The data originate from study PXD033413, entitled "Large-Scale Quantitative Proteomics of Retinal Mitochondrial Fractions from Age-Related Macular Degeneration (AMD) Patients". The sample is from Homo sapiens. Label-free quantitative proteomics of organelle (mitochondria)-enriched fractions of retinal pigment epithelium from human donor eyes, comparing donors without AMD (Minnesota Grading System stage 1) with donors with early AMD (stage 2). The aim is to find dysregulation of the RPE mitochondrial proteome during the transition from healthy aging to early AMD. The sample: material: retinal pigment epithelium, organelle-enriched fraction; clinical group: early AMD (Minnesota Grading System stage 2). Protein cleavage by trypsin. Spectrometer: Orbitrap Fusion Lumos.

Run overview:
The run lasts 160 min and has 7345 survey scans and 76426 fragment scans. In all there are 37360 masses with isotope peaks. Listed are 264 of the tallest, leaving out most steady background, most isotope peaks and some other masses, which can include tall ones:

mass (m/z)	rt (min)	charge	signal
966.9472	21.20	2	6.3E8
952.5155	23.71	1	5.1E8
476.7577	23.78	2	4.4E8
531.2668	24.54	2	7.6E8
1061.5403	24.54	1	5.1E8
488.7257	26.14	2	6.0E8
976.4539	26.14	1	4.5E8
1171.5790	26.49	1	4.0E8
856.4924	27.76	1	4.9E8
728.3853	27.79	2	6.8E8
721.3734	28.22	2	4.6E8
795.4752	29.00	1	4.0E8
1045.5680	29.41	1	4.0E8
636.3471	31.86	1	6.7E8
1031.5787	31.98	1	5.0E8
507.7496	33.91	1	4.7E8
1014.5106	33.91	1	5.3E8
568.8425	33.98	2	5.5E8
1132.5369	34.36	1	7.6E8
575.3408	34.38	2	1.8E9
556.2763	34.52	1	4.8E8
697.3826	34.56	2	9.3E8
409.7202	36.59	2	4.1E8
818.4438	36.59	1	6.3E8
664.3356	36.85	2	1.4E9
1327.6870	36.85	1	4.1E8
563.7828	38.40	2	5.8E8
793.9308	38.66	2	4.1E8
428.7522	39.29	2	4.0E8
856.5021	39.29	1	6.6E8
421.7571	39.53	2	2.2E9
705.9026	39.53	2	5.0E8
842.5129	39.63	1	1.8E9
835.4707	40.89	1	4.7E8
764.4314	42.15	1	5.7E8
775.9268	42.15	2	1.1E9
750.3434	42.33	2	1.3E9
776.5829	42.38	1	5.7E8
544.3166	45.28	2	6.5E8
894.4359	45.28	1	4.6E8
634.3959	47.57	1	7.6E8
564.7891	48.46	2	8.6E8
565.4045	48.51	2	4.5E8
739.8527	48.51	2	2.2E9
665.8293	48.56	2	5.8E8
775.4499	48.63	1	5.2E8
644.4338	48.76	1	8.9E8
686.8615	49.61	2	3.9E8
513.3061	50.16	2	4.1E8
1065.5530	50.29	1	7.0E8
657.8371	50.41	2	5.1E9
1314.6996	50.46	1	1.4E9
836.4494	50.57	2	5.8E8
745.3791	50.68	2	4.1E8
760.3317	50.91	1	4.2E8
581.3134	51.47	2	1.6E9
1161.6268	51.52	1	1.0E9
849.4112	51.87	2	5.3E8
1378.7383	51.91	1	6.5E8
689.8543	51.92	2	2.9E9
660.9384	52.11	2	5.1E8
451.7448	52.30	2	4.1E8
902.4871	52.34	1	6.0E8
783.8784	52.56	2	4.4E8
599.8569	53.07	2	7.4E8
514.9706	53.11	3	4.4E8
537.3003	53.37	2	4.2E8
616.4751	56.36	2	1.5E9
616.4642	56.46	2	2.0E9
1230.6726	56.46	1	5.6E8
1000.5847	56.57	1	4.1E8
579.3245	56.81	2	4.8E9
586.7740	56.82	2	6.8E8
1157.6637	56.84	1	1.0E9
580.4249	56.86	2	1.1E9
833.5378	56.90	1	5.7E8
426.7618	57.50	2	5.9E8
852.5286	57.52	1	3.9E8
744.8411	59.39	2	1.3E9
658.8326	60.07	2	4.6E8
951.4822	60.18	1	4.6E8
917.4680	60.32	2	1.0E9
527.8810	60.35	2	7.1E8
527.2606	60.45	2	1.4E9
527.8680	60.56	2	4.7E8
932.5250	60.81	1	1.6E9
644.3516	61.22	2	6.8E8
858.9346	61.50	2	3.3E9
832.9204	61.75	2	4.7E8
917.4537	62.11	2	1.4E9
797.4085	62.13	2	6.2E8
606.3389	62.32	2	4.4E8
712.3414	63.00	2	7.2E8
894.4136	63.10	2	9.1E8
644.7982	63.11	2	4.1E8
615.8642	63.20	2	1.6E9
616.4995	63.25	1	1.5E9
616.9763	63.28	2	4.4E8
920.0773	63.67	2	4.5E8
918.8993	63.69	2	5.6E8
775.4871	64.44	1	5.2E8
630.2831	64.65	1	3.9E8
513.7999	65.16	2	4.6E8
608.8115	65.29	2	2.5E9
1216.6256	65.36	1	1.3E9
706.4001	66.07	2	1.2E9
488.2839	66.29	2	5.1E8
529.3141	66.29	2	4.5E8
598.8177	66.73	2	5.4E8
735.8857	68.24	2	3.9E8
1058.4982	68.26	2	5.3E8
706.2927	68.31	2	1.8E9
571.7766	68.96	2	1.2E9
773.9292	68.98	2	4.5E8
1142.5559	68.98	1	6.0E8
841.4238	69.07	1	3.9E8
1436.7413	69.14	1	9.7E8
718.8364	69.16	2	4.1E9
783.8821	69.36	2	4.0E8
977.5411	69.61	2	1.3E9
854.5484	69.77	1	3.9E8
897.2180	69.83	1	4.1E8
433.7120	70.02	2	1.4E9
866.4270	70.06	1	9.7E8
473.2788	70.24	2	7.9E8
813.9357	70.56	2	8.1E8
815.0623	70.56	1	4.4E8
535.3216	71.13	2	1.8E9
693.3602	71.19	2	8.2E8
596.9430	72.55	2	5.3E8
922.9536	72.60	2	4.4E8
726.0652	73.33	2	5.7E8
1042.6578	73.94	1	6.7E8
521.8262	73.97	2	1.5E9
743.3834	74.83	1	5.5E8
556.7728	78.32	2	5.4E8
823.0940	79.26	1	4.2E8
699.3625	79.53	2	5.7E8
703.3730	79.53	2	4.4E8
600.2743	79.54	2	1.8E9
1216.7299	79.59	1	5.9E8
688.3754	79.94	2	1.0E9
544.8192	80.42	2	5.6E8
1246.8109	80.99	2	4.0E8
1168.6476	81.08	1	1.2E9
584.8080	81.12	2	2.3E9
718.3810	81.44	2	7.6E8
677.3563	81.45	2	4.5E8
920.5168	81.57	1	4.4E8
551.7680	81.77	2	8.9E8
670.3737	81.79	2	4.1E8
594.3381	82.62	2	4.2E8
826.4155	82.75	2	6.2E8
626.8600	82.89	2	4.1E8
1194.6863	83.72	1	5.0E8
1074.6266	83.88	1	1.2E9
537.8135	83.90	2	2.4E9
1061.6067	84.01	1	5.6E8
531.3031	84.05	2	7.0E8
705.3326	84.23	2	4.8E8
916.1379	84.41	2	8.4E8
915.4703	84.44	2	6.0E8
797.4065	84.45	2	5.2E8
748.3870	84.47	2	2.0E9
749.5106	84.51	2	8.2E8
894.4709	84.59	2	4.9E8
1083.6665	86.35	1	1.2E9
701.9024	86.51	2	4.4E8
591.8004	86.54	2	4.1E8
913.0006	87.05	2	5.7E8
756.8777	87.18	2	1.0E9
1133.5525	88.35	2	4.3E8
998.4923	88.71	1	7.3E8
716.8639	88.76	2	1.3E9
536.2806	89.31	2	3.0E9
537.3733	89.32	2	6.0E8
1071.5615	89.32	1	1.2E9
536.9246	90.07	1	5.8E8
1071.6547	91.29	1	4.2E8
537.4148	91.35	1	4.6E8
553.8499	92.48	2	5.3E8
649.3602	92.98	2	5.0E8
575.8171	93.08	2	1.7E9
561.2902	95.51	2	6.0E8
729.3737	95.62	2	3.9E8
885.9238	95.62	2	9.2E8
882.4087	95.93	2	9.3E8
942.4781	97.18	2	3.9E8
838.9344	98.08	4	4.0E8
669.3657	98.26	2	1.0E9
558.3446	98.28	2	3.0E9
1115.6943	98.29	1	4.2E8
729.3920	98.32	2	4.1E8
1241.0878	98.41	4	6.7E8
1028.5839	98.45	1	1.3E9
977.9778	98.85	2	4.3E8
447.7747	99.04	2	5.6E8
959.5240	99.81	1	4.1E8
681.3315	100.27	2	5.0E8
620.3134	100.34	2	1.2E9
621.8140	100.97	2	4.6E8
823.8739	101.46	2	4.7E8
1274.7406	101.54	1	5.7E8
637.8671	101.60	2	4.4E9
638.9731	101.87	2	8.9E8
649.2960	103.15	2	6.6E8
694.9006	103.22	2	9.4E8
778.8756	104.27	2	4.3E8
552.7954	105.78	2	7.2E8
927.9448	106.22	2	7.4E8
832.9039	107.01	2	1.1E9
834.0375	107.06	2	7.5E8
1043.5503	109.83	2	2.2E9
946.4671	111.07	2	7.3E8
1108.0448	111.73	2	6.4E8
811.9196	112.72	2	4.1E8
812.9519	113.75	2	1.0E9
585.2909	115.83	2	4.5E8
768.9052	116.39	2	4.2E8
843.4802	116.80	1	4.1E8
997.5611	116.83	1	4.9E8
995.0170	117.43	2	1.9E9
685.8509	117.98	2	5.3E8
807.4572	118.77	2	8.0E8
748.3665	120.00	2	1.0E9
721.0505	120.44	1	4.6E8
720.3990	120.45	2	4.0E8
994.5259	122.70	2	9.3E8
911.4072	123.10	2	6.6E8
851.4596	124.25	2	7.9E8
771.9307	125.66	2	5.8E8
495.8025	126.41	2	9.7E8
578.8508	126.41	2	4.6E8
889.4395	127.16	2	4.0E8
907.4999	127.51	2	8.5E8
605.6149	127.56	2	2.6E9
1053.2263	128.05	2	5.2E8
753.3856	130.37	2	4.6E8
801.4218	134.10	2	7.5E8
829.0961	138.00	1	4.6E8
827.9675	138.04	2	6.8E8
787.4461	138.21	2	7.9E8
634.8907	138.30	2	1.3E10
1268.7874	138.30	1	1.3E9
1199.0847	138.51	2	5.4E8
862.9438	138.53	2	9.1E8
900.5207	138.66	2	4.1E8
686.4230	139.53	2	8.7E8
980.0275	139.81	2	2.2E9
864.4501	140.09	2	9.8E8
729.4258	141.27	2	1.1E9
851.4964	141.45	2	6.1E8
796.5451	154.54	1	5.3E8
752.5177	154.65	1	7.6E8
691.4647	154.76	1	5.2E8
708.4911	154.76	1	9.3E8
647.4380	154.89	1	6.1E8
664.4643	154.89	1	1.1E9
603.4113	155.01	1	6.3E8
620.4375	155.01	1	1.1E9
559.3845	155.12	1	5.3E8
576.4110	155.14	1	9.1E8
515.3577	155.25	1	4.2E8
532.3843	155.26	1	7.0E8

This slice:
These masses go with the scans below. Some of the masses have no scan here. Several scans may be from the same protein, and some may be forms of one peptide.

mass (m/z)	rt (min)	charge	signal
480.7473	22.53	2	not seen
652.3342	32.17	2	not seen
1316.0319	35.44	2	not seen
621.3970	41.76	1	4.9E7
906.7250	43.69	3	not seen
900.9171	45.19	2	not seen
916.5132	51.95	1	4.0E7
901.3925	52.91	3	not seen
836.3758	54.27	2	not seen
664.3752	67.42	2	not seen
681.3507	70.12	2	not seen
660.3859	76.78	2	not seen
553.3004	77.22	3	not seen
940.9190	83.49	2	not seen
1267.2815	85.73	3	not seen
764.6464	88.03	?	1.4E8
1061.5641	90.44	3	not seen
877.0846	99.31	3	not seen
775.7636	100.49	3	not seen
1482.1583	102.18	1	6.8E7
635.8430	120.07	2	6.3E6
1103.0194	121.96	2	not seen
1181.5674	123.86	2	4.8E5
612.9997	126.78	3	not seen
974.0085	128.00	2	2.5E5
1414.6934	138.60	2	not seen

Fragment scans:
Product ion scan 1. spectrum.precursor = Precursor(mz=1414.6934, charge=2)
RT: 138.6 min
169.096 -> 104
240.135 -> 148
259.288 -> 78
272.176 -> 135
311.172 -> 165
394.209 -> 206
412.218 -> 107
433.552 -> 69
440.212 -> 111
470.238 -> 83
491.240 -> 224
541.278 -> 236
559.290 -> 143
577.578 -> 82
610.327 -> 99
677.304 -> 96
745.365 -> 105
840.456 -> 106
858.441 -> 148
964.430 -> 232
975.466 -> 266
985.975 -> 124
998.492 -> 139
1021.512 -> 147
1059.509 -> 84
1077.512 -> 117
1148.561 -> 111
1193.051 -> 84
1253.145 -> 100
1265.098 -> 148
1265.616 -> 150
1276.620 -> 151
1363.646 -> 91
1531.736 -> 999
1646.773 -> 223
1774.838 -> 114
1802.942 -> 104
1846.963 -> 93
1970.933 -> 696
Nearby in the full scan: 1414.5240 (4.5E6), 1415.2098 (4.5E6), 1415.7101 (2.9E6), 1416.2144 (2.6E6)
Marked peaks: {"491.240": "y4", "677.304": "y6 +AD", "964.430": "y9 +GMV", "1077.512": "y10 +L", "1148.561": "y11 +A", "1276.620": "y13 +GA", "1363.646": "y14 +S", "1531.736": "y16 +PA", "1646.773": "y17 +D", "1774.838": "y18 +Q", "1970.933": "y20 +PV", "985.975": "y20^2+", "1059.509": "y21^2+ +F", "1265.098": "y26^2+", "610.327": "b6", "858.441": "b8 +TF", "840.456": "b8-H2O", "1846.963": "b19-H2O", "272.176": "a2", "169.096": "int PA", "240.135": "int PAA", "311.172": "int PAAA", "412.218": "int PAAAT", "440.212": "int PVQD", "559.290": "int PAAATF"}
Top candidate: WLPAAATFPVQDPASGAALGMVADC[Carbamidomethyl]GVR
Confidence: 99%
Next best: none found

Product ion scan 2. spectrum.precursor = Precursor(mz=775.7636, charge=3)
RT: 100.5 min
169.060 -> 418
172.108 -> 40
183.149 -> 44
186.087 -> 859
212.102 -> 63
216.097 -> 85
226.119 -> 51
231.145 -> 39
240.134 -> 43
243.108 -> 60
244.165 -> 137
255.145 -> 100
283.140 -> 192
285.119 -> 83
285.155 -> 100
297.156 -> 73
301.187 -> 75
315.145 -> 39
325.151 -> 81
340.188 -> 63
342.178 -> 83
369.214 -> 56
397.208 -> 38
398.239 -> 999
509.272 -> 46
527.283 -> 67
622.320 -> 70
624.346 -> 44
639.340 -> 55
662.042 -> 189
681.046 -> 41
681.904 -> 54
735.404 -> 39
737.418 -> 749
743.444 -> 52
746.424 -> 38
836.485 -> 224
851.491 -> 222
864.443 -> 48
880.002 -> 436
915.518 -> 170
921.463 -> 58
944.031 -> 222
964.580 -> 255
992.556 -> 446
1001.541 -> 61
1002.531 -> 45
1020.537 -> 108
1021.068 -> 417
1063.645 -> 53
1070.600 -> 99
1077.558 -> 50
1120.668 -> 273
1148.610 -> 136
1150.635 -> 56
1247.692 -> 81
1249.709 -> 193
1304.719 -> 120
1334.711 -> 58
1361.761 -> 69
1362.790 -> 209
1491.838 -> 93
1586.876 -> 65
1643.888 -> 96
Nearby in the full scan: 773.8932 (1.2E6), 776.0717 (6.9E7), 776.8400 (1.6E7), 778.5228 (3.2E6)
Marked peaks: {"244.165": "y2 +PK", "301.187": "y3 +G", "398.239": "y4 +P", "527.283": "y5 +E", "737.418": "y7 +PL", "369.214": "y7^2+", "836.485": "y8 +V", "964.580": "y9 +K", "1063.645": "y10 +V", "1120.668": "y11 +G", "1249.709": "y12 +E", "1362.790": "y13 +L", "681.904": "y13^2+", "1491.838": "y14 +E", "746.424": "y14^2+", "851.491": "y16^2+ +PL", "880.002": "y17^2+ +G", "915.518": "y18^2+ +A", "944.031": "y19^2+ +G", "992.556": "y20^2+ +P", "1021.068": "y21^2+ +G", "681.046": "y21^3+", "1070.600": "y22^2+ +V", "186.087": "b2 +GQ", "285.155": "b3 +V", "342.178": "b4 +G", "509.272": "y5-H2O", "169.060": "b2-NH3", "325.151": "b4-NH3", "212.102": "int GPG", "226.119": "int PGA", "283.140": "int GPGA", "340.188": "int PLE", "397.208": "int GPLE"}
Top candidate: GQVGPGAGPLELEGVKVPLEPGPK
Confidence: 99%
Next best: none found
Apparently also in the isolation window: SQSVFSGNPSIWLK (2+, m/z 775.40): b2 216.097, y6 743.444, y9 1001.541, y10 1148.610, y12 1334.711

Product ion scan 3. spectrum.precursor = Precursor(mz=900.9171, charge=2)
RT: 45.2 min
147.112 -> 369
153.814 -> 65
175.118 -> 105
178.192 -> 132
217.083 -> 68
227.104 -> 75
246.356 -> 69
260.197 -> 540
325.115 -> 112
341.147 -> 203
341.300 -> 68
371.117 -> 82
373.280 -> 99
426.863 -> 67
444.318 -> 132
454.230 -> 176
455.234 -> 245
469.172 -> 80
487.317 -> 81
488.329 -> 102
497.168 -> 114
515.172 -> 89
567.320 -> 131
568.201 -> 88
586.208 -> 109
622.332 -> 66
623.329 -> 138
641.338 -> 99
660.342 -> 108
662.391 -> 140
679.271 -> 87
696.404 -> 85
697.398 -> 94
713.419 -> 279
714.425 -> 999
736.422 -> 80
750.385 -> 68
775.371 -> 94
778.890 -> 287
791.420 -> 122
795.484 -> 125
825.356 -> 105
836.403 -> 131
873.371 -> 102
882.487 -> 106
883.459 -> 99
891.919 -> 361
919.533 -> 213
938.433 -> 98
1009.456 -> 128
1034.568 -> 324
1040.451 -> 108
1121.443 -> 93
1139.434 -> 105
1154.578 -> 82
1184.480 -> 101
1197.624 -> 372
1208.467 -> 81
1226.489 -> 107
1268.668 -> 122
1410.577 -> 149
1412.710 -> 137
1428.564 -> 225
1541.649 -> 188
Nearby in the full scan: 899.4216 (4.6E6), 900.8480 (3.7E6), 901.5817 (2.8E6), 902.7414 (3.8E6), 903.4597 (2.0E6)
Marked peaks: {"147.112": "y1 +K", "260.197": "y2 +I", "373.280": "y3 +I", "444.318": "y4 +A", "662.391": "y6 +SM", "791.420": "y7 +E", "919.533": "y8 +K", "1034.568": "y9 +D", "1197.624": "y10 +Y", "1268.668": "y11 +A", "1412.710": "y13 +GS", "750.385": "y14^2+ +S", "778.890": "y15^2+ +G", "836.403": "y16^2+ +D", "1139.434": "b11", "1226.489": "b12 +S", "679.271": "b13^2+ +M", "1428.564": "b14 +A", "1541.649": "b15 +I", "371.117": "b4-H2O", "515.172": "b6-H2O", "586.208": "b7-H2O", "1121.443": "b11-H2O", "1208.467": "b12-H2O", "217.083": "a2", "891.919": "prec-H2O^2+"}
Top candidate: EDGSGSAYDKESMAIIK
Confidence: 99%
Next best: none found

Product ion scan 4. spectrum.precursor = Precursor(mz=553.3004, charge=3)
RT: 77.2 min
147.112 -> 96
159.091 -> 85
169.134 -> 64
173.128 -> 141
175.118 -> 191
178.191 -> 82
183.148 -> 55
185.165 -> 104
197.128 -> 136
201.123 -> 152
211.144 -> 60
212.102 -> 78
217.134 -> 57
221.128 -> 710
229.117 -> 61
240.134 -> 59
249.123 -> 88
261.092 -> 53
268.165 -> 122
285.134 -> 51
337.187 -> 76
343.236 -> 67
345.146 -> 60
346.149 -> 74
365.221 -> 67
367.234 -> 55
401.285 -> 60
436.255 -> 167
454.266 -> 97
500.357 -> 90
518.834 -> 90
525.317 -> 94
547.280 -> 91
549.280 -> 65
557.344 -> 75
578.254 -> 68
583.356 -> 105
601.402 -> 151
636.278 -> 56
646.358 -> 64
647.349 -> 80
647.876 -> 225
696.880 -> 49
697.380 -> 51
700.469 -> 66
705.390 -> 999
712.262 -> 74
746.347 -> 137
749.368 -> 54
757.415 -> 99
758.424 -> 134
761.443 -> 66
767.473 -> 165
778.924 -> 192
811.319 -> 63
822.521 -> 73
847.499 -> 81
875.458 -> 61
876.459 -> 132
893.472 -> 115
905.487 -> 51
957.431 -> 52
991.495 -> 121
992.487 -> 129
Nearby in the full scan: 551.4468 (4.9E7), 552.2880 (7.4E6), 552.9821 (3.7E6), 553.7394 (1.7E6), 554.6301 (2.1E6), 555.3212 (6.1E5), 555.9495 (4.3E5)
Marked peaks: {"175.118": "y1 +R", "557.344": "y5", "767.473": "y7 +PL", "518.834": "y9^2+ +LR", "583.356": "y10^2+ +E", "647.876": "y11^2+ +E", "705.390": "y12^2+ +D", "778.924": "y13^2+ +F", "249.123": "b2 +TF", "696.880": "y12-NH3^2+", "221.128": "a2", "697.380": "y12-NH3^2+ isotope"}
Top candidate: TFDEELRPLPVSVR
Confidence: 99%
Next best: none found

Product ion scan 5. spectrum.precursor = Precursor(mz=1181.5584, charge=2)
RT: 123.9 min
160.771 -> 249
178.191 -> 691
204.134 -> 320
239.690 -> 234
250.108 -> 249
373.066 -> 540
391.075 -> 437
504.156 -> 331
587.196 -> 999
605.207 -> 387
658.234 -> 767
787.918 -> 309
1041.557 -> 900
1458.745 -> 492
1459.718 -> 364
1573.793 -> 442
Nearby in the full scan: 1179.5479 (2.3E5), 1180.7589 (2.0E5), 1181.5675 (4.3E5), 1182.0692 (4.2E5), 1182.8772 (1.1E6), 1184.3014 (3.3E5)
Marked peaks: {"204.134": "y2 +GK", "1041.557": "y9", "1573.793": "y14", "391.075": "b3 +C[Pyro-carbamidomethyl]SC[Carbamidomethyl]", "504.156": "b4 +L", "605.207": "b5 +T", "373.066": "b3-H2O", "587.196": "b5-H2O", "658.234": "b6-H2O"}
Top candidate: C[Pyro-carbamidomethyl]SC[Carbamidomethyl]LTALDMTGKPVYTLTYGK
Confidence: 40%
Next best: none found

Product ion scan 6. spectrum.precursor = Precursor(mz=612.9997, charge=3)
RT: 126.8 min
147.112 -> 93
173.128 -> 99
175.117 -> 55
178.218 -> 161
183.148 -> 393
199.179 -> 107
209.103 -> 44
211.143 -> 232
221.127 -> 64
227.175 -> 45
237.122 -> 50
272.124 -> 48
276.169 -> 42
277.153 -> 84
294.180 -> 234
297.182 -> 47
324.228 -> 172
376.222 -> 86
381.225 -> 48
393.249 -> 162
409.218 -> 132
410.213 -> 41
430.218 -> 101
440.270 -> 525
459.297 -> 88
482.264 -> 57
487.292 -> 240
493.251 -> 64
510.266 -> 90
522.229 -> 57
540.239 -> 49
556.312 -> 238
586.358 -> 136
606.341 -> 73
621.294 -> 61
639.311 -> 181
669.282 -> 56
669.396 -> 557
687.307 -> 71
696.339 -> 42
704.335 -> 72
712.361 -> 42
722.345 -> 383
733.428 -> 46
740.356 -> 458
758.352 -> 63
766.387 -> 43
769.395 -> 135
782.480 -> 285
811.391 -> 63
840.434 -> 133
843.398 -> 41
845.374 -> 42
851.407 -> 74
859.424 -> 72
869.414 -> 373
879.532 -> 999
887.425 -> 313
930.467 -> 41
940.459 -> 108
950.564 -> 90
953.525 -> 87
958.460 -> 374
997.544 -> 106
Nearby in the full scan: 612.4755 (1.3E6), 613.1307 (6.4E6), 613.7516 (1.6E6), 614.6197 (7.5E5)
Marked peaks: {"147.112": "y1 +K", "294.180": "y2 +F", "393.249": "y3 +V", "556.312": "y4 +Y", "669.396": "y5 +L", "782.480": "y6 +I", "879.532": "y7 +P", "440.270": "y7^2+", "950.564": "y8 +A", "409.218": "b4", "510.266": "b5 +T", "639.311": "b6 +E", "740.356": "b7 +T", "887.425": "b8 +F", "958.460": "b9 +A", "276.169": "y2-H2O", "277.153": "y2-NH3", "376.222": "y3-NH3", "621.294": "b6-H2O", "722.345": "b7-H2O", "869.414": "b8-H2O", "940.459": "b9-H2O", "173.128": "a2", "381.225": "a4", "712.361": "a7", "859.424": "a8", "930.467": "a9", "183.148": "int PI-CO", "199.179": "int IL-CO", "209.103": "int AH", "211.143": "int PI", "227.175": "int IL", "324.228": "int PIL", "487.292": "int PILY", "586.358": "int PILYV", "733.428": "int PILYVF"}
Top candidate: SIAHTETFAPILYVFK
Confidence: 99%
Next best: none found

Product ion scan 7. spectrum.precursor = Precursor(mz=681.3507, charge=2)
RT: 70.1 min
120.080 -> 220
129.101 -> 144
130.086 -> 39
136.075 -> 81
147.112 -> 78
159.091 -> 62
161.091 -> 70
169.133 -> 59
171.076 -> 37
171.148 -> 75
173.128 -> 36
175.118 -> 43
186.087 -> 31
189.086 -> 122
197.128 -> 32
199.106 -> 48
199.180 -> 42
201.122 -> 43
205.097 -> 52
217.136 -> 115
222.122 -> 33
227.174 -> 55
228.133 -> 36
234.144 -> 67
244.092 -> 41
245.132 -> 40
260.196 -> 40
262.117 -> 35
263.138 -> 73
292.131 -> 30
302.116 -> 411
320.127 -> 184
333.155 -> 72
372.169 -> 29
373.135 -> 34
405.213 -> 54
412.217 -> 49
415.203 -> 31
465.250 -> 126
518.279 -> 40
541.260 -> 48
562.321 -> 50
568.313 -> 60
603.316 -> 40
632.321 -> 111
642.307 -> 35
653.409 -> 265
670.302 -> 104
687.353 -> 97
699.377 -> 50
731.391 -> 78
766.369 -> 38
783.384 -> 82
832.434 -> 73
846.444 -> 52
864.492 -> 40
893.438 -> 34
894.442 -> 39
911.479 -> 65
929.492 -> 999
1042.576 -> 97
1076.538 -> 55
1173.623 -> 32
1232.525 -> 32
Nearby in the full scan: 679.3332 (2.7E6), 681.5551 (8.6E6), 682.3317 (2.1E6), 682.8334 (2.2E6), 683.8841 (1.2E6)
Marked peaks: {"147.112": "y1 +K", "260.196": "y2 +L", "518.279": "y4 +EE", "632.321": "y5 +N", "731.391": "y6 +V", "832.434": "y7 +T", "929.492": "y8 +P", "465.250": "y8^2+", "1042.576": "y9 +L", "1173.623": "y10 +M", "189.086": "b2 +TS", "320.127": "b3 +M", "129.101": "y1-H2O", "130.086": "y1-NH3", "911.479": "y8-H2O", "171.076": "b2-H2O", "302.116": "b3-H2O", "415.203": "b4-H2O", "161.091": "a2", "292.131": "a3", "173.128": "int TV-CO", "199.106": "int PT", "201.122": "int TV", "217.136": "int ML-CO", "244.092": "int NE", "245.132": "int ML", "373.135": "int NEE", "412.217": "int PTVN", "541.260": "int PTVNE", "670.302": "int PTVNEE"}
Top candidate: TSMLPTVNEELK
Confidence: 99%
Next best: none found
Apparently also in the isolation window: FGQMLGSNMTEFHSQISK (3+, m/z 681.32): b2 205.097, y2 234.144, b3 333.155, y5 562.321, y6 699.377, y7 846.444, y9 1076.538

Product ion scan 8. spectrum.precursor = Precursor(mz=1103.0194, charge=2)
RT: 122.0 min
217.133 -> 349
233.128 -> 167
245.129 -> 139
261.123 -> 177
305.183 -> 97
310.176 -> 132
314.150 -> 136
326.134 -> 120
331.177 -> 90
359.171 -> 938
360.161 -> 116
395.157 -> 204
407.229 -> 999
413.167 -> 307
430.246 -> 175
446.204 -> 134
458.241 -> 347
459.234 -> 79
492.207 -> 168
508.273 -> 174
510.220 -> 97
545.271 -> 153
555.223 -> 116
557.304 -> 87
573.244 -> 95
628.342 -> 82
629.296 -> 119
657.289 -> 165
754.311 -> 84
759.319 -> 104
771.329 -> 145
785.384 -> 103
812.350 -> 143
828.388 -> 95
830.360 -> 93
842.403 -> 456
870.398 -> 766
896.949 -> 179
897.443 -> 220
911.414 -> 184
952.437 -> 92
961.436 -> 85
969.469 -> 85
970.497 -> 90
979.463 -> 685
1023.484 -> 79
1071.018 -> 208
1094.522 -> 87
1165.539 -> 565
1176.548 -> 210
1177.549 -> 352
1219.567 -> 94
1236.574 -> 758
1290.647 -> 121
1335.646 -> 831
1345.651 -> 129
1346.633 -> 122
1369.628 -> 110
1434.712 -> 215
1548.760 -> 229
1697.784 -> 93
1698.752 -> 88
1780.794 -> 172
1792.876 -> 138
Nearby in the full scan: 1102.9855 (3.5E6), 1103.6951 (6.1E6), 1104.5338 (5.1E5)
Marked peaks: {"310.176": "y2 +YK", "407.229": "y3 +P", "508.273": "y4 +T", "785.384": "y6 +NY", "842.403": "y7 +G", "979.463": "y8 +H", "1165.539": "y9 +W", "1236.574": "y10 +A", "1335.646": "y11 +V", "1434.712": "y12 +V", "1548.760": "y13 +N", "1792.876": "y15 +PF", "896.949": "y15^2+", "326.134": "b3 +[Gln->pyro-Glu]-QDV", "413.167": "b4 +S", "510.220": "b5 +P", "657.289": "b6 +F", "771.329": "b7 +N", "870.398": "b8 +V", "969.469": "b9 +V", "1697.784": "b15", "1219.567": "y10-NH3", "395.157": "b4-H2O", "492.207": "b5-H2O", "754.311": "b7-NH3", "952.437": "b9-NH3", "1023.484": "b10-NH3", "1780.794": "b16-H2O", "629.296": "a6", "1094.522": "prec-NH3^2+", "217.133": "int PF-CO", "233.128": "int PY-CO", "245.129": "int PF", "261.123": "int PY", "359.171": "int PFN", "446.204": "int SPFN", "458.241": "int PFNV", "557.304": "int PFNVV", "628.342": "int PFNVVA", "897.443": "y15^2+ isotope"}
Top candidate: [Gln->pyro-Glu]-QDVSPFNVVAWHGNYTPYK
Confidence: 99%
Next best: none found

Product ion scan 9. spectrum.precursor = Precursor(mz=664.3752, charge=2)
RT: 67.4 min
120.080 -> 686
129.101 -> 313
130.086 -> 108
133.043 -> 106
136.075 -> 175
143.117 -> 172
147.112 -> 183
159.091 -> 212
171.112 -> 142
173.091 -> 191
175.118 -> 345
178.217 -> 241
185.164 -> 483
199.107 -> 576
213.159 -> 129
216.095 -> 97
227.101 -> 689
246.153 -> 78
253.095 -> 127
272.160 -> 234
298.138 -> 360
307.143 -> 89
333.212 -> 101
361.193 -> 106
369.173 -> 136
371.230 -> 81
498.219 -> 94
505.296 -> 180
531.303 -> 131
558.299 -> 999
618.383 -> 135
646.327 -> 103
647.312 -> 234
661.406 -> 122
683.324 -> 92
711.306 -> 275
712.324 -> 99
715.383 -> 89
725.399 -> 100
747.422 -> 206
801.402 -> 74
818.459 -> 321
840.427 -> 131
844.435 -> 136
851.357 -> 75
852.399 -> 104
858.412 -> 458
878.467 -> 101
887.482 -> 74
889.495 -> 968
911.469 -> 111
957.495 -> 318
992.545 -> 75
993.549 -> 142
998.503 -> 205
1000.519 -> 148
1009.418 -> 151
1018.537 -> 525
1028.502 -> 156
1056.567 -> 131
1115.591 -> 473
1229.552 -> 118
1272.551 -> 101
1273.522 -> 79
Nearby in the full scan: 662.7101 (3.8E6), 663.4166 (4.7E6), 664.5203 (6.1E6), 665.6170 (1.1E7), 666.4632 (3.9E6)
Marked peaks: {"147.112": "y1 +K", "333.212": "y3 +SV", "505.296": "y5 +TA", "618.383": "y6 +I", "747.422": "y7 +E", "818.459": "y8 +A", "889.495": "y9 +A", "1018.537": "y10 +E", "1115.591": "y11 +P", "558.299": "y11^2+", "213.159": "b2 +LV", "129.101": "y1-H2O", "130.086": "y1-NH3", "1000.519": "y10-H2O", "185.164": "a2", "298.138": "int PEA", "369.173": "int PEAA", "498.219": "int PEAAE"}
Top candidate: LVPEAAEITASVK
Confidence: 99%
Next best: none found

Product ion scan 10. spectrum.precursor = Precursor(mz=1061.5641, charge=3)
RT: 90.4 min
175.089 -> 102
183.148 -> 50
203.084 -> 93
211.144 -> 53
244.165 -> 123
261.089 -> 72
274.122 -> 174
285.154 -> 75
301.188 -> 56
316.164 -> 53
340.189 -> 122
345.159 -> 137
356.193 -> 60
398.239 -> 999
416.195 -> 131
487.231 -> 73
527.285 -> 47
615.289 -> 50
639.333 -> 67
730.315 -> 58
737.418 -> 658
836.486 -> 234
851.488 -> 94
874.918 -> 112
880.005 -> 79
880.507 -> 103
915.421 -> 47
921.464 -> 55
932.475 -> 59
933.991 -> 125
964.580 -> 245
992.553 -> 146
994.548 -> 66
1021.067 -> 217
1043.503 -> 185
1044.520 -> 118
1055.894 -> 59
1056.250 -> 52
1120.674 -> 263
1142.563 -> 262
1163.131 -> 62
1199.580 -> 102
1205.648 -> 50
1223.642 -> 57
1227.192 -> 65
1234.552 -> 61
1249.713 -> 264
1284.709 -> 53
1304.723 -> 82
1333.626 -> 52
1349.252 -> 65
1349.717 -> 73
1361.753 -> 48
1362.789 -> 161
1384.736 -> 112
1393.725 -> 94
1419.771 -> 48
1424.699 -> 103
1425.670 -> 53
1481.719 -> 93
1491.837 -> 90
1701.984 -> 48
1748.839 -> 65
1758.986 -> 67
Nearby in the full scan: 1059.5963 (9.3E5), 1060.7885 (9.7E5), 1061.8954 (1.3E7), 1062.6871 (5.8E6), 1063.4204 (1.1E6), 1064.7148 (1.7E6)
Relative to scan 2, this peptide measures about 857.40 Da heavier. Recurring here: that scan's y11, y12, y13, y14, y16^2+, y17^2+, y20^2+ and y21^2+. Moved by the same mass: that scan's b2 to 1043.503 (b11 here), b3 to 1142.563 (b12 here), b4 to 1199.580 (b13 here).
Marked peaks: {"244.165": "y2 +PK", "301.188": "y3 +G", "398.239": "y4 +P", "527.285": "y5 +E", "737.418": "y7 +PL", "836.486": "y8 +V", "964.580": "y9 +K", "1120.674": "y11 +GV", "1249.713": "y12 +E", "1362.789": "y13 +L", "1491.837": "y14 +E", "1701.984": "y16 +PL", "851.488": "y16^2+", "1758.986": "y17 +G", "880.005": "y17^2+", "992.553": "y20^2+ +PGA", "1021.067": "y21^2+ +G", "1163.131": "y24^2+ +GQV", "1227.192": "y25^2+ +K", "1284.709": "y26^2+ +D", "1419.771": "y29^2+ +AAQ", "203.084": "b2 +AM", "274.122": "b3 +A", "345.159": "b4 +A", "416.195": "b5 +A", "487.231": "b6 +A", "615.289": "b7 +Q", "730.315": "b8 +D", "915.421": "b10 +KG", "1043.503": "b11 +Q", "1142.563": "b12 +V", "1199.580": "b13 +G", "1424.699": "b16 +PGA", "1481.719": "b17 +G", "1223.642": "b26^2+", "1384.736": "b29-NH3^2+", "175.089": "a2", "1055.894": "prec-NH3^3+", "183.148": "int PL-CO", "211.144": "int PL", "285.154": "int GQV", "340.189": "int PLE", "639.333": "int PLELEG", "880.507": "y17^2+ isotope"}
Top candidate: AMAAAAQDKGQVGPGAGPLELEGVKVPLEPGPK
Confidence: 99%
Next best: none found

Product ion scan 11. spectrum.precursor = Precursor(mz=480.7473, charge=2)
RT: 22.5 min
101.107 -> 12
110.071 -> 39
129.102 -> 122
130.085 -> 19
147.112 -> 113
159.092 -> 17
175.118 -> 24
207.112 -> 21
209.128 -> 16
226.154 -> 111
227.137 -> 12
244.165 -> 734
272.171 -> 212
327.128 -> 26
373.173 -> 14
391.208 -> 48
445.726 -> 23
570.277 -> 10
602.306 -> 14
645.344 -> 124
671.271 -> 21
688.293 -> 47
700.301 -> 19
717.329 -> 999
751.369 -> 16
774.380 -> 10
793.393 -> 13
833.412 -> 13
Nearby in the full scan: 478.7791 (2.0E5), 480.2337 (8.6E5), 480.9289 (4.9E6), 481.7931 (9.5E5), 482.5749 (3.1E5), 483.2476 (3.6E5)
Marked peaks: {"147.112": "y1 +K", "244.165": "y2 +P", "391.208": "b3 +SFR", "602.306": "b5 +PN", "717.329": "b6 +D", "129.102": "y1-H2O", "130.085": "y1-NH3", "226.154": "y2-H2O", "227.137": "y2-NH3", "700.301": "b6-NH3", "207.112": "a2", "327.128": "int PND", "101.107": "imm. K"}
Top candidate: SFRPNDPK
Confidence: 98%
Next best: none found

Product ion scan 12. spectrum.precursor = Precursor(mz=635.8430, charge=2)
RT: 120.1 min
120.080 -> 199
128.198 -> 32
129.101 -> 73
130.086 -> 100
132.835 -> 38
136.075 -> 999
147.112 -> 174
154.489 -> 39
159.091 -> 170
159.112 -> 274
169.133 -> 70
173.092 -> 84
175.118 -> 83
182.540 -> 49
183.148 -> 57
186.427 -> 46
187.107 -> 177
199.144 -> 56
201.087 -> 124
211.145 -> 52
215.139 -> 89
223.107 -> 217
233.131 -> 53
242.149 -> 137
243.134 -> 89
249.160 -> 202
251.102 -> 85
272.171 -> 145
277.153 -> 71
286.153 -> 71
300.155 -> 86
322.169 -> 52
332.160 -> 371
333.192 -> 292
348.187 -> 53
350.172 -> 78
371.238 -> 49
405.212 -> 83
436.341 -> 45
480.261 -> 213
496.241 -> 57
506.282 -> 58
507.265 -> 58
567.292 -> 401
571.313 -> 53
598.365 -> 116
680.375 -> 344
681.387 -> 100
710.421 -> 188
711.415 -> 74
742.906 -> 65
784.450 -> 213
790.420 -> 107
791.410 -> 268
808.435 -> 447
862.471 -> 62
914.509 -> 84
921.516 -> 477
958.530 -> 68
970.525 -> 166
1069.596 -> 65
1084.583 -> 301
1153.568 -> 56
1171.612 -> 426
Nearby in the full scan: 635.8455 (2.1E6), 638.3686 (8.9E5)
Marked peaks: {"147.112": "y1 +K", "333.192": "y2 +W", "480.261": "y3 +F", "567.292": "y4 +S", "680.375": "y5 +L", "808.435": "y6 +Q", "921.516": "y7 +L", "1084.583": "y8 +Y", "1171.612": "y9 +S", "187.107": "b2 +VS", "350.172": "b3 +Y", "129.101": "y1-H2O", "130.086": "y1-NH3", "790.420": "y6-H2O", "791.410": "y6-NH3", "332.160": "b3-H2O", "159.112": "a2", "223.107": "int SY-CO", "242.149": "int LQ", "249.160": "int YL-CO", "251.102": "int SY", "277.153": "int YL", "405.212": "int YLQ", "120.080": "imm. F", "136.075": "imm. Y", "159.091": "imm. W"}
Top candidate: VSYLQLSFWK
Confidence: 99%
Next best: none found

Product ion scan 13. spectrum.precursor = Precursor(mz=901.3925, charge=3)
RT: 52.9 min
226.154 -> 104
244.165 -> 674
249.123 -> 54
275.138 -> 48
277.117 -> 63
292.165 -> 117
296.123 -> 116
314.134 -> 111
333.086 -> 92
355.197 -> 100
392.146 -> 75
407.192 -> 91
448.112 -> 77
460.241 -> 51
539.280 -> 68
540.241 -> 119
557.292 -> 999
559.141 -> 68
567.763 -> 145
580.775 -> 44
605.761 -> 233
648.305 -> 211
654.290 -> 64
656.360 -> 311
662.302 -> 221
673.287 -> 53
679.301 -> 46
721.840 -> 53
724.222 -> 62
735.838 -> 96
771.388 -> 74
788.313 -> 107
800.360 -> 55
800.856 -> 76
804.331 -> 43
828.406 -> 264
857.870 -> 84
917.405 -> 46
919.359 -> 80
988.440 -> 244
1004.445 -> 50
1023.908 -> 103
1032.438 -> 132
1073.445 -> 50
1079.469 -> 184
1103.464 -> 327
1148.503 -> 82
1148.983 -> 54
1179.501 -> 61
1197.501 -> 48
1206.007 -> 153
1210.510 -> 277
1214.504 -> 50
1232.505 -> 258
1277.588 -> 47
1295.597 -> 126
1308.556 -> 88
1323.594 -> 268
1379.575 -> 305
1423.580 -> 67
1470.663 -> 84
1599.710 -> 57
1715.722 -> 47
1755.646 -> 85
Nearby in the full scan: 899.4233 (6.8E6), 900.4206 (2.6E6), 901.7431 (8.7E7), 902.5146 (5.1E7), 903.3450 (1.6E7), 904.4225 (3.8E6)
Marked peaks: {"244.165": "y2 +PK", "460.241": "y4 +SE", "557.292": "y5 +P", "656.360": "y6 +V", "771.388": "y7 +D", "828.406": "y8 +G", "988.440": "y9 +C[Carbamidomethyl]", "1103.464": "y10 +D", "1232.505": "y11 +E", "1379.575": "y12 +F", "1148.503": "y20^2+", "1206.007": "y21^2+ +D", "292.165": "b2 +YK", "407.192": "b3 +D", "1079.469": "b9", "540.241": "b9^2+", "1210.510": "b10 +M", "605.761": "b10^2+", "1323.594": "b11 +I", "662.302": "b11^2+", "1470.663": "b12 +F", "735.838": "b12^2+", "1599.710": "b13 +E", "800.360": "b13^2+", "857.870": "b14^2+ +D", "1023.908": "b17^2+ +C[Carbamidomethyl]GD", "1073.445": "b18^2+ +V", "226.154": "y2-H2O", "355.197": "y3-H2O", "539.280": "y5-H2O", "1214.504": "y11-H2O", "1197.501": "y21-NH3^2+", "275.138": "b2-NH3", "1295.597": "a11", "249.123": "int FE-CO", "277.117": "int FE", "296.123": "int PSE-H2O", "314.134": "int PSE", "333.086": "int DC[Carbamidomethyl]G", "392.146": "int FED", "448.112": "int DC[Carbamidomethyl]GD", "800.856": "b13^2+ isotope"}
Top candidate: YKDSAQRDDMIFEDC[Carbamidomethyl]GDVPSEPK
Confidence: 99%
Next best: none found

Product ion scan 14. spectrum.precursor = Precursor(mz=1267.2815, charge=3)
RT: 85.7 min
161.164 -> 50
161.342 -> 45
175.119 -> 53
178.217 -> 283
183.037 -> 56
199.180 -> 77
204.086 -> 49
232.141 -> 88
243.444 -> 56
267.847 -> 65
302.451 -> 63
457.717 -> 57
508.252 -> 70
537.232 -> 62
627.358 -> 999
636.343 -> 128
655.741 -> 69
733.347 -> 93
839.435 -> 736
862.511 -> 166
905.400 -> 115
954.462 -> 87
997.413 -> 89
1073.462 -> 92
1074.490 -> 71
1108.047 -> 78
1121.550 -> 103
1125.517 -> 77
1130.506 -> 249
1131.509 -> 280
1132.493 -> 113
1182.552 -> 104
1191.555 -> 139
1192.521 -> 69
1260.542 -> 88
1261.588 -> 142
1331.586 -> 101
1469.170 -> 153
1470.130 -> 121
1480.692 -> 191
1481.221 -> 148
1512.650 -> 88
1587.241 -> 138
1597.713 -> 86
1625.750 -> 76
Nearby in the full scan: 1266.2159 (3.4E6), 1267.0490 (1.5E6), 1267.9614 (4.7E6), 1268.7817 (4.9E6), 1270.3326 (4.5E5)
Marked peaks: {"175.119": "y1 +R", "627.358": "y5", "839.435": "y7 +PD", "954.462": "y8 +D", "1182.552": "y10 +EV", "1597.713": "y13 +NWD", "1469.170": "y25^2+", "1191.555": "y31^3+", "862.511": "b8", "1480.692": "b26^2+", "733.347": "y12-H2O^2+", "199.180": "a2", "508.252": "int PSVSH", "636.343": "int PSVSHK"}
Top candidate: ILPSVSHKPFESIDEGQVTHNWDEVDPDPNQLR as its M+1 isotope
Confidence: 60%
Next best: none found

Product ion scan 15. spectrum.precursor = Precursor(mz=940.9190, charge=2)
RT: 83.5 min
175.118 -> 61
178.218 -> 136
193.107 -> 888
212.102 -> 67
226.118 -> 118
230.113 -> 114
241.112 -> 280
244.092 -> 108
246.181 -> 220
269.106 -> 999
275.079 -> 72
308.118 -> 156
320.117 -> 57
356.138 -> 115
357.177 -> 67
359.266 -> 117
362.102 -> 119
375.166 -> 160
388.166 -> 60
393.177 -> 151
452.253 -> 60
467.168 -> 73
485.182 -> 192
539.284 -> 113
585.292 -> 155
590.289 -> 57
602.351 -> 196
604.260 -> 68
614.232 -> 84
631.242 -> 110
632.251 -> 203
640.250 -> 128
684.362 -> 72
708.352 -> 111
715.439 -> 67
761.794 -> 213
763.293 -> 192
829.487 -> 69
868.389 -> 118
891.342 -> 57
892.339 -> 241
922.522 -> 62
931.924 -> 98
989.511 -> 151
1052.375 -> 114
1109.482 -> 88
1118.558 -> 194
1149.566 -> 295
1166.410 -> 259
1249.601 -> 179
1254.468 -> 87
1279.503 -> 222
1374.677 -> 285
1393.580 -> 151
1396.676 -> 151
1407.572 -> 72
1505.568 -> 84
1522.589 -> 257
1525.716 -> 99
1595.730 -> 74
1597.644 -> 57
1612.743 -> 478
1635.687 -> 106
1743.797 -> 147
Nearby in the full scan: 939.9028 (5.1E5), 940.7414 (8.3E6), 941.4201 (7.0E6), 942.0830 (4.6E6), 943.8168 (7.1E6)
Marked peaks: {"246.181": "y2 +VK", "359.266": "y3 +L", "602.351": "y5 +NE", "715.439": "y6 +L", "829.487": "y7 +N", "989.511": "y8 +C[Carbamidomethyl]", "1118.558": "y9 +E", "1249.601": "y10 +M", "1396.676": "y11 +F", "1525.716": "y12 +E", "1612.743": "y13 +S", "1743.797": "y14 +M", "269.106": "b2 +HM", "356.138": "b3 +S", "485.182": "b4 +E", "632.251": "b5 +F", "763.293": "b6 +M", "892.339": "b7 +E", "1052.375": "b8 +C[Carbamidomethyl]", "1166.410": "b9 +N", "1279.503": "b10 +L", "640.250": "b10^2+", "1522.589": "b12 +NE", "761.794": "b12^2+", "1635.687": "b13 +L", "1595.730": "y13-NH3", "467.168": "b4-H2O", "614.232": "b5-H2O", "631.242": "b10-H2O^2+", "1505.568": "b12-NH3", "241.112": "a2", "604.260": "a5", "931.924": "prec-H2O^2+", "244.092": "int NE", "357.177": "int LNE", "388.166": "int C[Carbamidomethyl]NL"}
Top candidate: HMSEFMEC[Carbamidomethyl]NLNELVK
Confidence: 99%
Next best: none found

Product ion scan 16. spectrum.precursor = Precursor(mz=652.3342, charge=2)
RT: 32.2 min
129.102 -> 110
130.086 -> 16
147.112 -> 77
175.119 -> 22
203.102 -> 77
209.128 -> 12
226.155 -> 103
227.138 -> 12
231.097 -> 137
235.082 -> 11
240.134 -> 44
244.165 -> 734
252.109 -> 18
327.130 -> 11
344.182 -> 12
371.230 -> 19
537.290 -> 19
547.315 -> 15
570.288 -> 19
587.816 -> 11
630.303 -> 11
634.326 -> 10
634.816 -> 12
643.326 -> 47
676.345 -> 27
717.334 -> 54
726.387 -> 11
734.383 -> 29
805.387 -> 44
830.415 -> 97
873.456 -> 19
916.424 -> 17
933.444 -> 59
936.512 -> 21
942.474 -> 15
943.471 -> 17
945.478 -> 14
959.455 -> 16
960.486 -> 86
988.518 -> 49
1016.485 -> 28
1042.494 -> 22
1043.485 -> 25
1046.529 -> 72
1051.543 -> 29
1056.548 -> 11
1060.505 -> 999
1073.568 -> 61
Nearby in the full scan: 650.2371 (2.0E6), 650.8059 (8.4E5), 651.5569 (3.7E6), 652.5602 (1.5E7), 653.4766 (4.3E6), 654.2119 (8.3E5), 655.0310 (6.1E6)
Relative to scan 11, this peptide measures about 343.17 Da heavier. Shared peaks include scan 11's y1 and y2. Moved by the same mass: scan 11's b3 to 734.383 (b6 here), b5 to 945.478 (b8 here), b6 to 1060.505 (b9 here).
Marked peaks: {"147.112": "y1 +K", "244.165": "y2 +P", "570.288": "y5 +PND", "726.387": "y6 +R", "873.456": "y7 +F", "960.486": "y8 +S", "1073.568": "y9 +I", "537.290": "y9^2+", "231.097": "b2 +TE", "344.182": "b3 +I", "734.383": "b6 +SFR", "945.478": "b8 +PN", "1060.505": "b9 +D", "129.102": "y1-H2O", "130.086": "y1-NH3", "226.155": "y2-H2O", "227.138": "y2-NH3", "942.474": "y8-H2O", "943.471": "y8-NH3", "1056.548": "y9-NH3", "1042.494": "b9-H2O", "1043.485": "b9-NH3", "203.102": "a2", "643.326": "prec-H2O^2+", "327.130": "int PND"}
Top candidate: TEISFRPNDPK
Confidence: 99%
Next best: none found

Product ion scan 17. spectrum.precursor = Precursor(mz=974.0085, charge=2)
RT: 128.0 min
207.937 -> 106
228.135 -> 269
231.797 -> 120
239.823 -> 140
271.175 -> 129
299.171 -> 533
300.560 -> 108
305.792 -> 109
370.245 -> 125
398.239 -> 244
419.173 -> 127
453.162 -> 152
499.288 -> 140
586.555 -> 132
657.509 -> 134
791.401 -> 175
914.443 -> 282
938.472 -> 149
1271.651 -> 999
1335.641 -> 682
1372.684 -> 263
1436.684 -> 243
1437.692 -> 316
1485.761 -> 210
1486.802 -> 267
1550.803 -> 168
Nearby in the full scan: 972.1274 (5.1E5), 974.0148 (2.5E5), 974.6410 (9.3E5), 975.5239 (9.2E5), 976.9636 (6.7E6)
Marked peaks: {"791.401": "y7", "938.472": "y8 +F", "1335.641": "y11 +PWN", "1436.684": "y12 +T", "228.135": "b3 +GVA", "299.171": "b4 +A", "398.239": "b5 +V", "1271.651": "y11-CH4SO", "271.175": "a4", "370.245": "a5", "1437.692": "y12 isotope"}
Top candidate: GVAAVITPWNFPSAM[Oxidation]ITR
Confidence: 85%
Next best: none found

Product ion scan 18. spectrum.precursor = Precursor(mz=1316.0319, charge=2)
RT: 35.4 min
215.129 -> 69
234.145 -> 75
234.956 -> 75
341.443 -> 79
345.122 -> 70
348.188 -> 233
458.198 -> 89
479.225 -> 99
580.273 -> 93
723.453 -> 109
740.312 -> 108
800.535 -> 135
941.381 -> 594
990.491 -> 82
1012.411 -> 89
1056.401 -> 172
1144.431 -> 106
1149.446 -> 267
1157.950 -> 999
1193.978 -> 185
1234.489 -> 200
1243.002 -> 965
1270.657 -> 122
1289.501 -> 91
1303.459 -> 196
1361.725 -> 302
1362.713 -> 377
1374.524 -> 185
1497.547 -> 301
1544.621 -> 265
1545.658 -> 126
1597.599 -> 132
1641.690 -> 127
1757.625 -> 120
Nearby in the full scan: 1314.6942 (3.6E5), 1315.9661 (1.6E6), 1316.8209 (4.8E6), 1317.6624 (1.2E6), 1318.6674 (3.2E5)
Marked peaks: no assignments
Top candidate: no reliable match

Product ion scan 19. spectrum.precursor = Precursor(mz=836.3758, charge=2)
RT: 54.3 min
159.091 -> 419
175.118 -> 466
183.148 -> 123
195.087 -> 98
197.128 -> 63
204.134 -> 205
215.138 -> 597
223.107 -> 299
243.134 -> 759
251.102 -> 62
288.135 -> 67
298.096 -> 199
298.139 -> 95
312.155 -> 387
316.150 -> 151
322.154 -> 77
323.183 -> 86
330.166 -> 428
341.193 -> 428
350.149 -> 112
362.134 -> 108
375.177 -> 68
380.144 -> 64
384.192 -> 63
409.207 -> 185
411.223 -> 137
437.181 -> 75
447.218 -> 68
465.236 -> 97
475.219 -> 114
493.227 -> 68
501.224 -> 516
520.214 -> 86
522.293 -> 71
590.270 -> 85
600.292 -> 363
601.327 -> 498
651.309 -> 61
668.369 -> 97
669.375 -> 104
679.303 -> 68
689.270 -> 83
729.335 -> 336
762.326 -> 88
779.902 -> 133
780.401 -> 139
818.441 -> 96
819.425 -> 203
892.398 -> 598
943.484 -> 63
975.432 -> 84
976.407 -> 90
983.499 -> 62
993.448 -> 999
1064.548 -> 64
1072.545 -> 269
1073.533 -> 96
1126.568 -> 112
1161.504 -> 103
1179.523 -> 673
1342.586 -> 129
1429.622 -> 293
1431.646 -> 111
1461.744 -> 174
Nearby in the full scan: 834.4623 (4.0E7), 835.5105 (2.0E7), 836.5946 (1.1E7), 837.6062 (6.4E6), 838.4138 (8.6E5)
Marked peaks: {"204.134": "y2 +GK", "341.193": "y3 +H", "501.224": "y4 +C[Carbamidomethyl]", "600.292": "y5 +V", "729.335": "y6 +E", "892.398": "y7 +Y", "993.448": "y8 +T", "1179.523": "y9 +W", "590.270": "y9^2+", "1342.586": "y10 +Y", "1429.622": "y11 +S", "243.134": "b2 +IE", "330.166": "b3 +S", "493.227": "b4 +Y", "679.303": "b5 +W", "323.183": "y3-H2O", "975.432": "y8-H2O", "1161.504": "y9-H2O", "312.155": "b3-H2O", "475.219": "b4-H2O", "215.138": "a2", "465.236": "a4", "651.309": "a5", "195.087": "int HG", "223.107": "int SY-CO", "251.102": "int SY", "288.135": "int WT", "298.096": "int C[Carbamidomethyl]H", "322.154": "int YW-CO", "350.149": "int YW", "362.134": "int ESY-H2O", "380.144": "int ESY", "437.181": "int SYW", "159.091": "imm. W"}
Top candidate: IESYWTYEVC[Carbamidomethyl]HGK
Confidence: 99%
Next best: none found

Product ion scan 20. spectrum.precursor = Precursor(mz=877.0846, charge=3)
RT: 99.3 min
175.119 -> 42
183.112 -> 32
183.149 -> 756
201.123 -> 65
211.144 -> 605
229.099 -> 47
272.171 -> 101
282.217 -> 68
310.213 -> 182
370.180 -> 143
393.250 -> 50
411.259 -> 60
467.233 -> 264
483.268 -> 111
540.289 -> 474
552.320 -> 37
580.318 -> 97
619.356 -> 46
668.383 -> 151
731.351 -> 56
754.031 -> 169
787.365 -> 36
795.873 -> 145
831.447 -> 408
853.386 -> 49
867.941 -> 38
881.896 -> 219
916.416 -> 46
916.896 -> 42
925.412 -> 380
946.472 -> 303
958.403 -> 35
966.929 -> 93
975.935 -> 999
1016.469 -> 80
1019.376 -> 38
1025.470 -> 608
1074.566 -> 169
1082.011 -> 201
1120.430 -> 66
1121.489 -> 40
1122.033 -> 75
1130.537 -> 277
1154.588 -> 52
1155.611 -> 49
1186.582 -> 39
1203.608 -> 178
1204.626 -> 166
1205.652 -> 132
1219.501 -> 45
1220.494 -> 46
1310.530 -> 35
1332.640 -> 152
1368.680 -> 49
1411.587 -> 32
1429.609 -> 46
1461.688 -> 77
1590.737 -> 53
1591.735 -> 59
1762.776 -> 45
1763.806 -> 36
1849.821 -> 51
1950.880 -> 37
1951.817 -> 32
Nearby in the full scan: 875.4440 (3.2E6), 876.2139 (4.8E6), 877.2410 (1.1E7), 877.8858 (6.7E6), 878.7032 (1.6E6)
Marked peaks: no assignments
Top candidate: unknown

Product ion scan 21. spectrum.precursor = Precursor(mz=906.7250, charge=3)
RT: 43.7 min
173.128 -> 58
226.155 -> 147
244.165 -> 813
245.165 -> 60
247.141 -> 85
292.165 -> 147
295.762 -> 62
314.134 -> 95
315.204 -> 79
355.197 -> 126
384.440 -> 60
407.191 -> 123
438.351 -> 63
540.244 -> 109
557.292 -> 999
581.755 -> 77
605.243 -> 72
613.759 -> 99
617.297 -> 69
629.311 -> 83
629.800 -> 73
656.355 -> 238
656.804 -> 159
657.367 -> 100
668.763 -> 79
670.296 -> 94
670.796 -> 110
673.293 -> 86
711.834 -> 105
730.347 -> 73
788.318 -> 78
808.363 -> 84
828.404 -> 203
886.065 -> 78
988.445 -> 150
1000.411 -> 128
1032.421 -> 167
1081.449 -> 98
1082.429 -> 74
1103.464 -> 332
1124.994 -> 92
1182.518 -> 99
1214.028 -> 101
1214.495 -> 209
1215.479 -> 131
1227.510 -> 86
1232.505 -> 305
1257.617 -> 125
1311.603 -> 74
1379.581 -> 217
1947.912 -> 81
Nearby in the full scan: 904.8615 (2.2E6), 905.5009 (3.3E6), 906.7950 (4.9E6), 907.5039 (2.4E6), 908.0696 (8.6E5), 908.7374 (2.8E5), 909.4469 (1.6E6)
Relative to scan 13, this peptide measures about 16.00 Da heavier. Shared peaks include that scan's y2, y5, y6, y8, y9, y10, y11 and y12. Moved by the same mass, divided by the ion's charge: that scan's b10^2+ to 613.759, b11^2+ to 670.296, b13^2+ to 808.363, b18^2+ to 1081.449, y21^2+ to 1214.028.
Marked peaks: {"244.165": "y2 +PK", "557.292": "y5 +PSE", "656.355": "y6 +V", "828.404": "y8 +GD", "988.445": "y9 +C[Carbamidomethyl]", "1103.464": "y10 +D", "1232.505": "y11 +E", "1379.581": "y12 +F", "1214.028": "y21^2+", "292.165": "b2 +YK", "407.191": "b3 +D", "540.244": "b9^2+", "613.759": "b10^2+ +M[Oxidation]", "670.296": "b11^2+ +I", "808.363": "b13^2+ +FE", "1081.449": "b18^2+", "226.155": "y2-H2O", "355.197": "y3-H2O", "1214.495": "y11-H2O", "1215.479": "y11-NH3", "605.243": "b10-NH3^2+", "314.134": "int PSE", "670.796": "b11^2+ isotope"}
Top candidate: YKDSAQRDDM[Oxidation]IFEDC[Carbamidomethyl]GDVPSEPK
Confidence: 99%
Next best: none found

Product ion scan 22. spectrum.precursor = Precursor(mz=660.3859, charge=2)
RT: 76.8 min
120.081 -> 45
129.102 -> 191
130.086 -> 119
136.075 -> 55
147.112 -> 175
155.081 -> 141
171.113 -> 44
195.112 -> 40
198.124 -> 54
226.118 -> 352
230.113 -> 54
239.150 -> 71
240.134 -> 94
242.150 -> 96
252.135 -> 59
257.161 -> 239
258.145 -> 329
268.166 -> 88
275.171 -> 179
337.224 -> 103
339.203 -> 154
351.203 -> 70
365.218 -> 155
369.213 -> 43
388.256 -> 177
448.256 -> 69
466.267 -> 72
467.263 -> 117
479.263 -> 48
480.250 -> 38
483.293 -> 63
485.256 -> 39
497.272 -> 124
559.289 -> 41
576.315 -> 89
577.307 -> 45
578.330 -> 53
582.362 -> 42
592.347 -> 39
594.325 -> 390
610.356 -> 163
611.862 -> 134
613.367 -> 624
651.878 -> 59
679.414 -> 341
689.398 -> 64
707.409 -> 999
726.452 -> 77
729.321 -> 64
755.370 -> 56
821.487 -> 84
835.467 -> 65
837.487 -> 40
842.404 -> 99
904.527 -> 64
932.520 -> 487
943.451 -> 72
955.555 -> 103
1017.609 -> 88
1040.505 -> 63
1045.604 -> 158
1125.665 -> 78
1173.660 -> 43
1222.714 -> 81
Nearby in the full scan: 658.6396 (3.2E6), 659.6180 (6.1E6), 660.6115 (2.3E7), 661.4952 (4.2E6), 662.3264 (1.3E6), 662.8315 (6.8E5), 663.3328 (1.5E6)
Marked peaks: {"147.112": "y1 +K", "275.171": "y2 +Q", "388.256": "y3 +I", "613.367": "y5 +PQ", "726.452": "y6 +I", "955.555": "y8 +TQ", "1125.665": "y10 +GL", "1222.714": "y11 +P", "611.862": "y11^2+", "195.112": "b2 +PP", "252.135": "b3 +G", "365.218": "b4 +L", "466.267": "b5 +T", "594.325": "b6 +Q", "707.409": "b7 +I", "932.520": "b9 +PQ", "1045.604": "b10 +I", "1173.660": "b11 +Q", "129.102": "y1-H2O", "130.086": "y1-NH3", "257.161": "y2-H2O", "258.145": "y2-NH3", "837.487": "y7-NH3", "448.256": "b5-H2O", "576.315": "b6-H2O", "689.398": "b7-H2O", "337.224": "a4", "679.414": "a7", "904.527": "a9", "1017.609": "a10", "651.878": "prec-NH3^2+", "155.081": "int PG", "171.113": "int GL", "198.124": "int PQ-CO", "226.118": "int PQ", "230.113": "int TQ", "242.150": "int QI", "268.166": "int PGL", "339.203": "int QIP", "369.213": "int PGLT", "467.263": "int QIPQ", "497.272": "int PGLTQ", "610.356": "int PGLTQI"}
Top candidate: PPGLTQIPQIQK
Confidence: 99%
Next best: none found

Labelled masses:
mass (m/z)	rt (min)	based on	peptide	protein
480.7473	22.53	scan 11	SFRPNDPK	ATP1B1
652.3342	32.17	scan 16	TEISFRPNDPK	ATP1B1
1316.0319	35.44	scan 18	no label	-
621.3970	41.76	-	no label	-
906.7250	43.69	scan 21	YKDSAQRDDM[Oxidation]IFEDC[Carbamidomethyl]GDVPSEPK	ATP1B1
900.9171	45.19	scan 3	EDGSGSAYDKESMAIIK	RRAGC
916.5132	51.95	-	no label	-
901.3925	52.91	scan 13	YKDSAQRDDMIFEDC[Carbamidomethyl]GDVPSEPK	ATP1B1
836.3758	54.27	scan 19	IESYWTYEVC[Carbamidomethyl]HGK	ERLEC1
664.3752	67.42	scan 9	LVPEAAEITASVK	RUFY3
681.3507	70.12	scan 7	TSMLPTVNEELK	CALHM5
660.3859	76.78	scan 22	PPGLTQIPQIQK	ATP1B1
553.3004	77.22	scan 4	TFDEELRPLPVSVR	PSMD2
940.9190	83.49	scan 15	HMSEFMEC[Carbamidomethyl]NLNELVK	PSMA1
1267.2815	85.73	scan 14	ILPSVSHKPFESIDEGQVTHNWDEVDPDPNQLR as its M+1 isotope (uncertain)	HGD, if the peptide is right
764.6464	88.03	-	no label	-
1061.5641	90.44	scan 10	AMAAAAQDKGQVGPGAGPLELEGVKVPLEPGPK	VASN
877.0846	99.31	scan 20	no label	-
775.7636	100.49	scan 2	GQVGPGAGPLELEGVKVPLEPGPK	VASN
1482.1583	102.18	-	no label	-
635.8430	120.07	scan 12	VSYLQLSFWK	CALHM5
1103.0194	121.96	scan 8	[Gln->pyro-Glu]-QDVSPFNVVAWHGNYTPYK	HGD
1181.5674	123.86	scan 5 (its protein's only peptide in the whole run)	C[Pyro-carbamidomethyl]SC[Carbamidomethyl]LTALDMTGKPVYTLTYGK (only a guess)	DIP2B, if the peptide is right (rests on one peptide)
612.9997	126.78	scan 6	SIAHTETFAPILYVFK	ALDH7A1
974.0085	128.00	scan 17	GVAAVITPWNFPSAM[Oxidation]ITR	ALDH5A1
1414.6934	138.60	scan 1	WLPAAATFPVQDPASGAALGMVADC[Carbamidomethyl]GVR	ALDH5A1

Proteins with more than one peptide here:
- Scans 1 and 17: 2 peptides of Succinate-semialdehyde dehydrogenase, mitochondrial (ALDH5A1, P51649). These scans cover residues 69-96 and 196-213 of its 535 residues.
- Scans 2 and 10: 2 peptides of Vasorin (VASN, Q6EMK4). These scans cover residues 604-636 of its 673 residues.
- Scans 7 and 12: 2 peptides of Calcium homeostasis modulator protein 5 (CALHM5, Q8N5C1). These scans cover residues 161-172 and 207-216 of its 309 residues.
- Scans 11, 13, 16, 21 and 22: 4 peptides of Sodium/potassium-transporting ATPase subunit beta-1 (ATP1B1, P05026). These scans cover residues 74-96 and 112-134 of its 303 residues.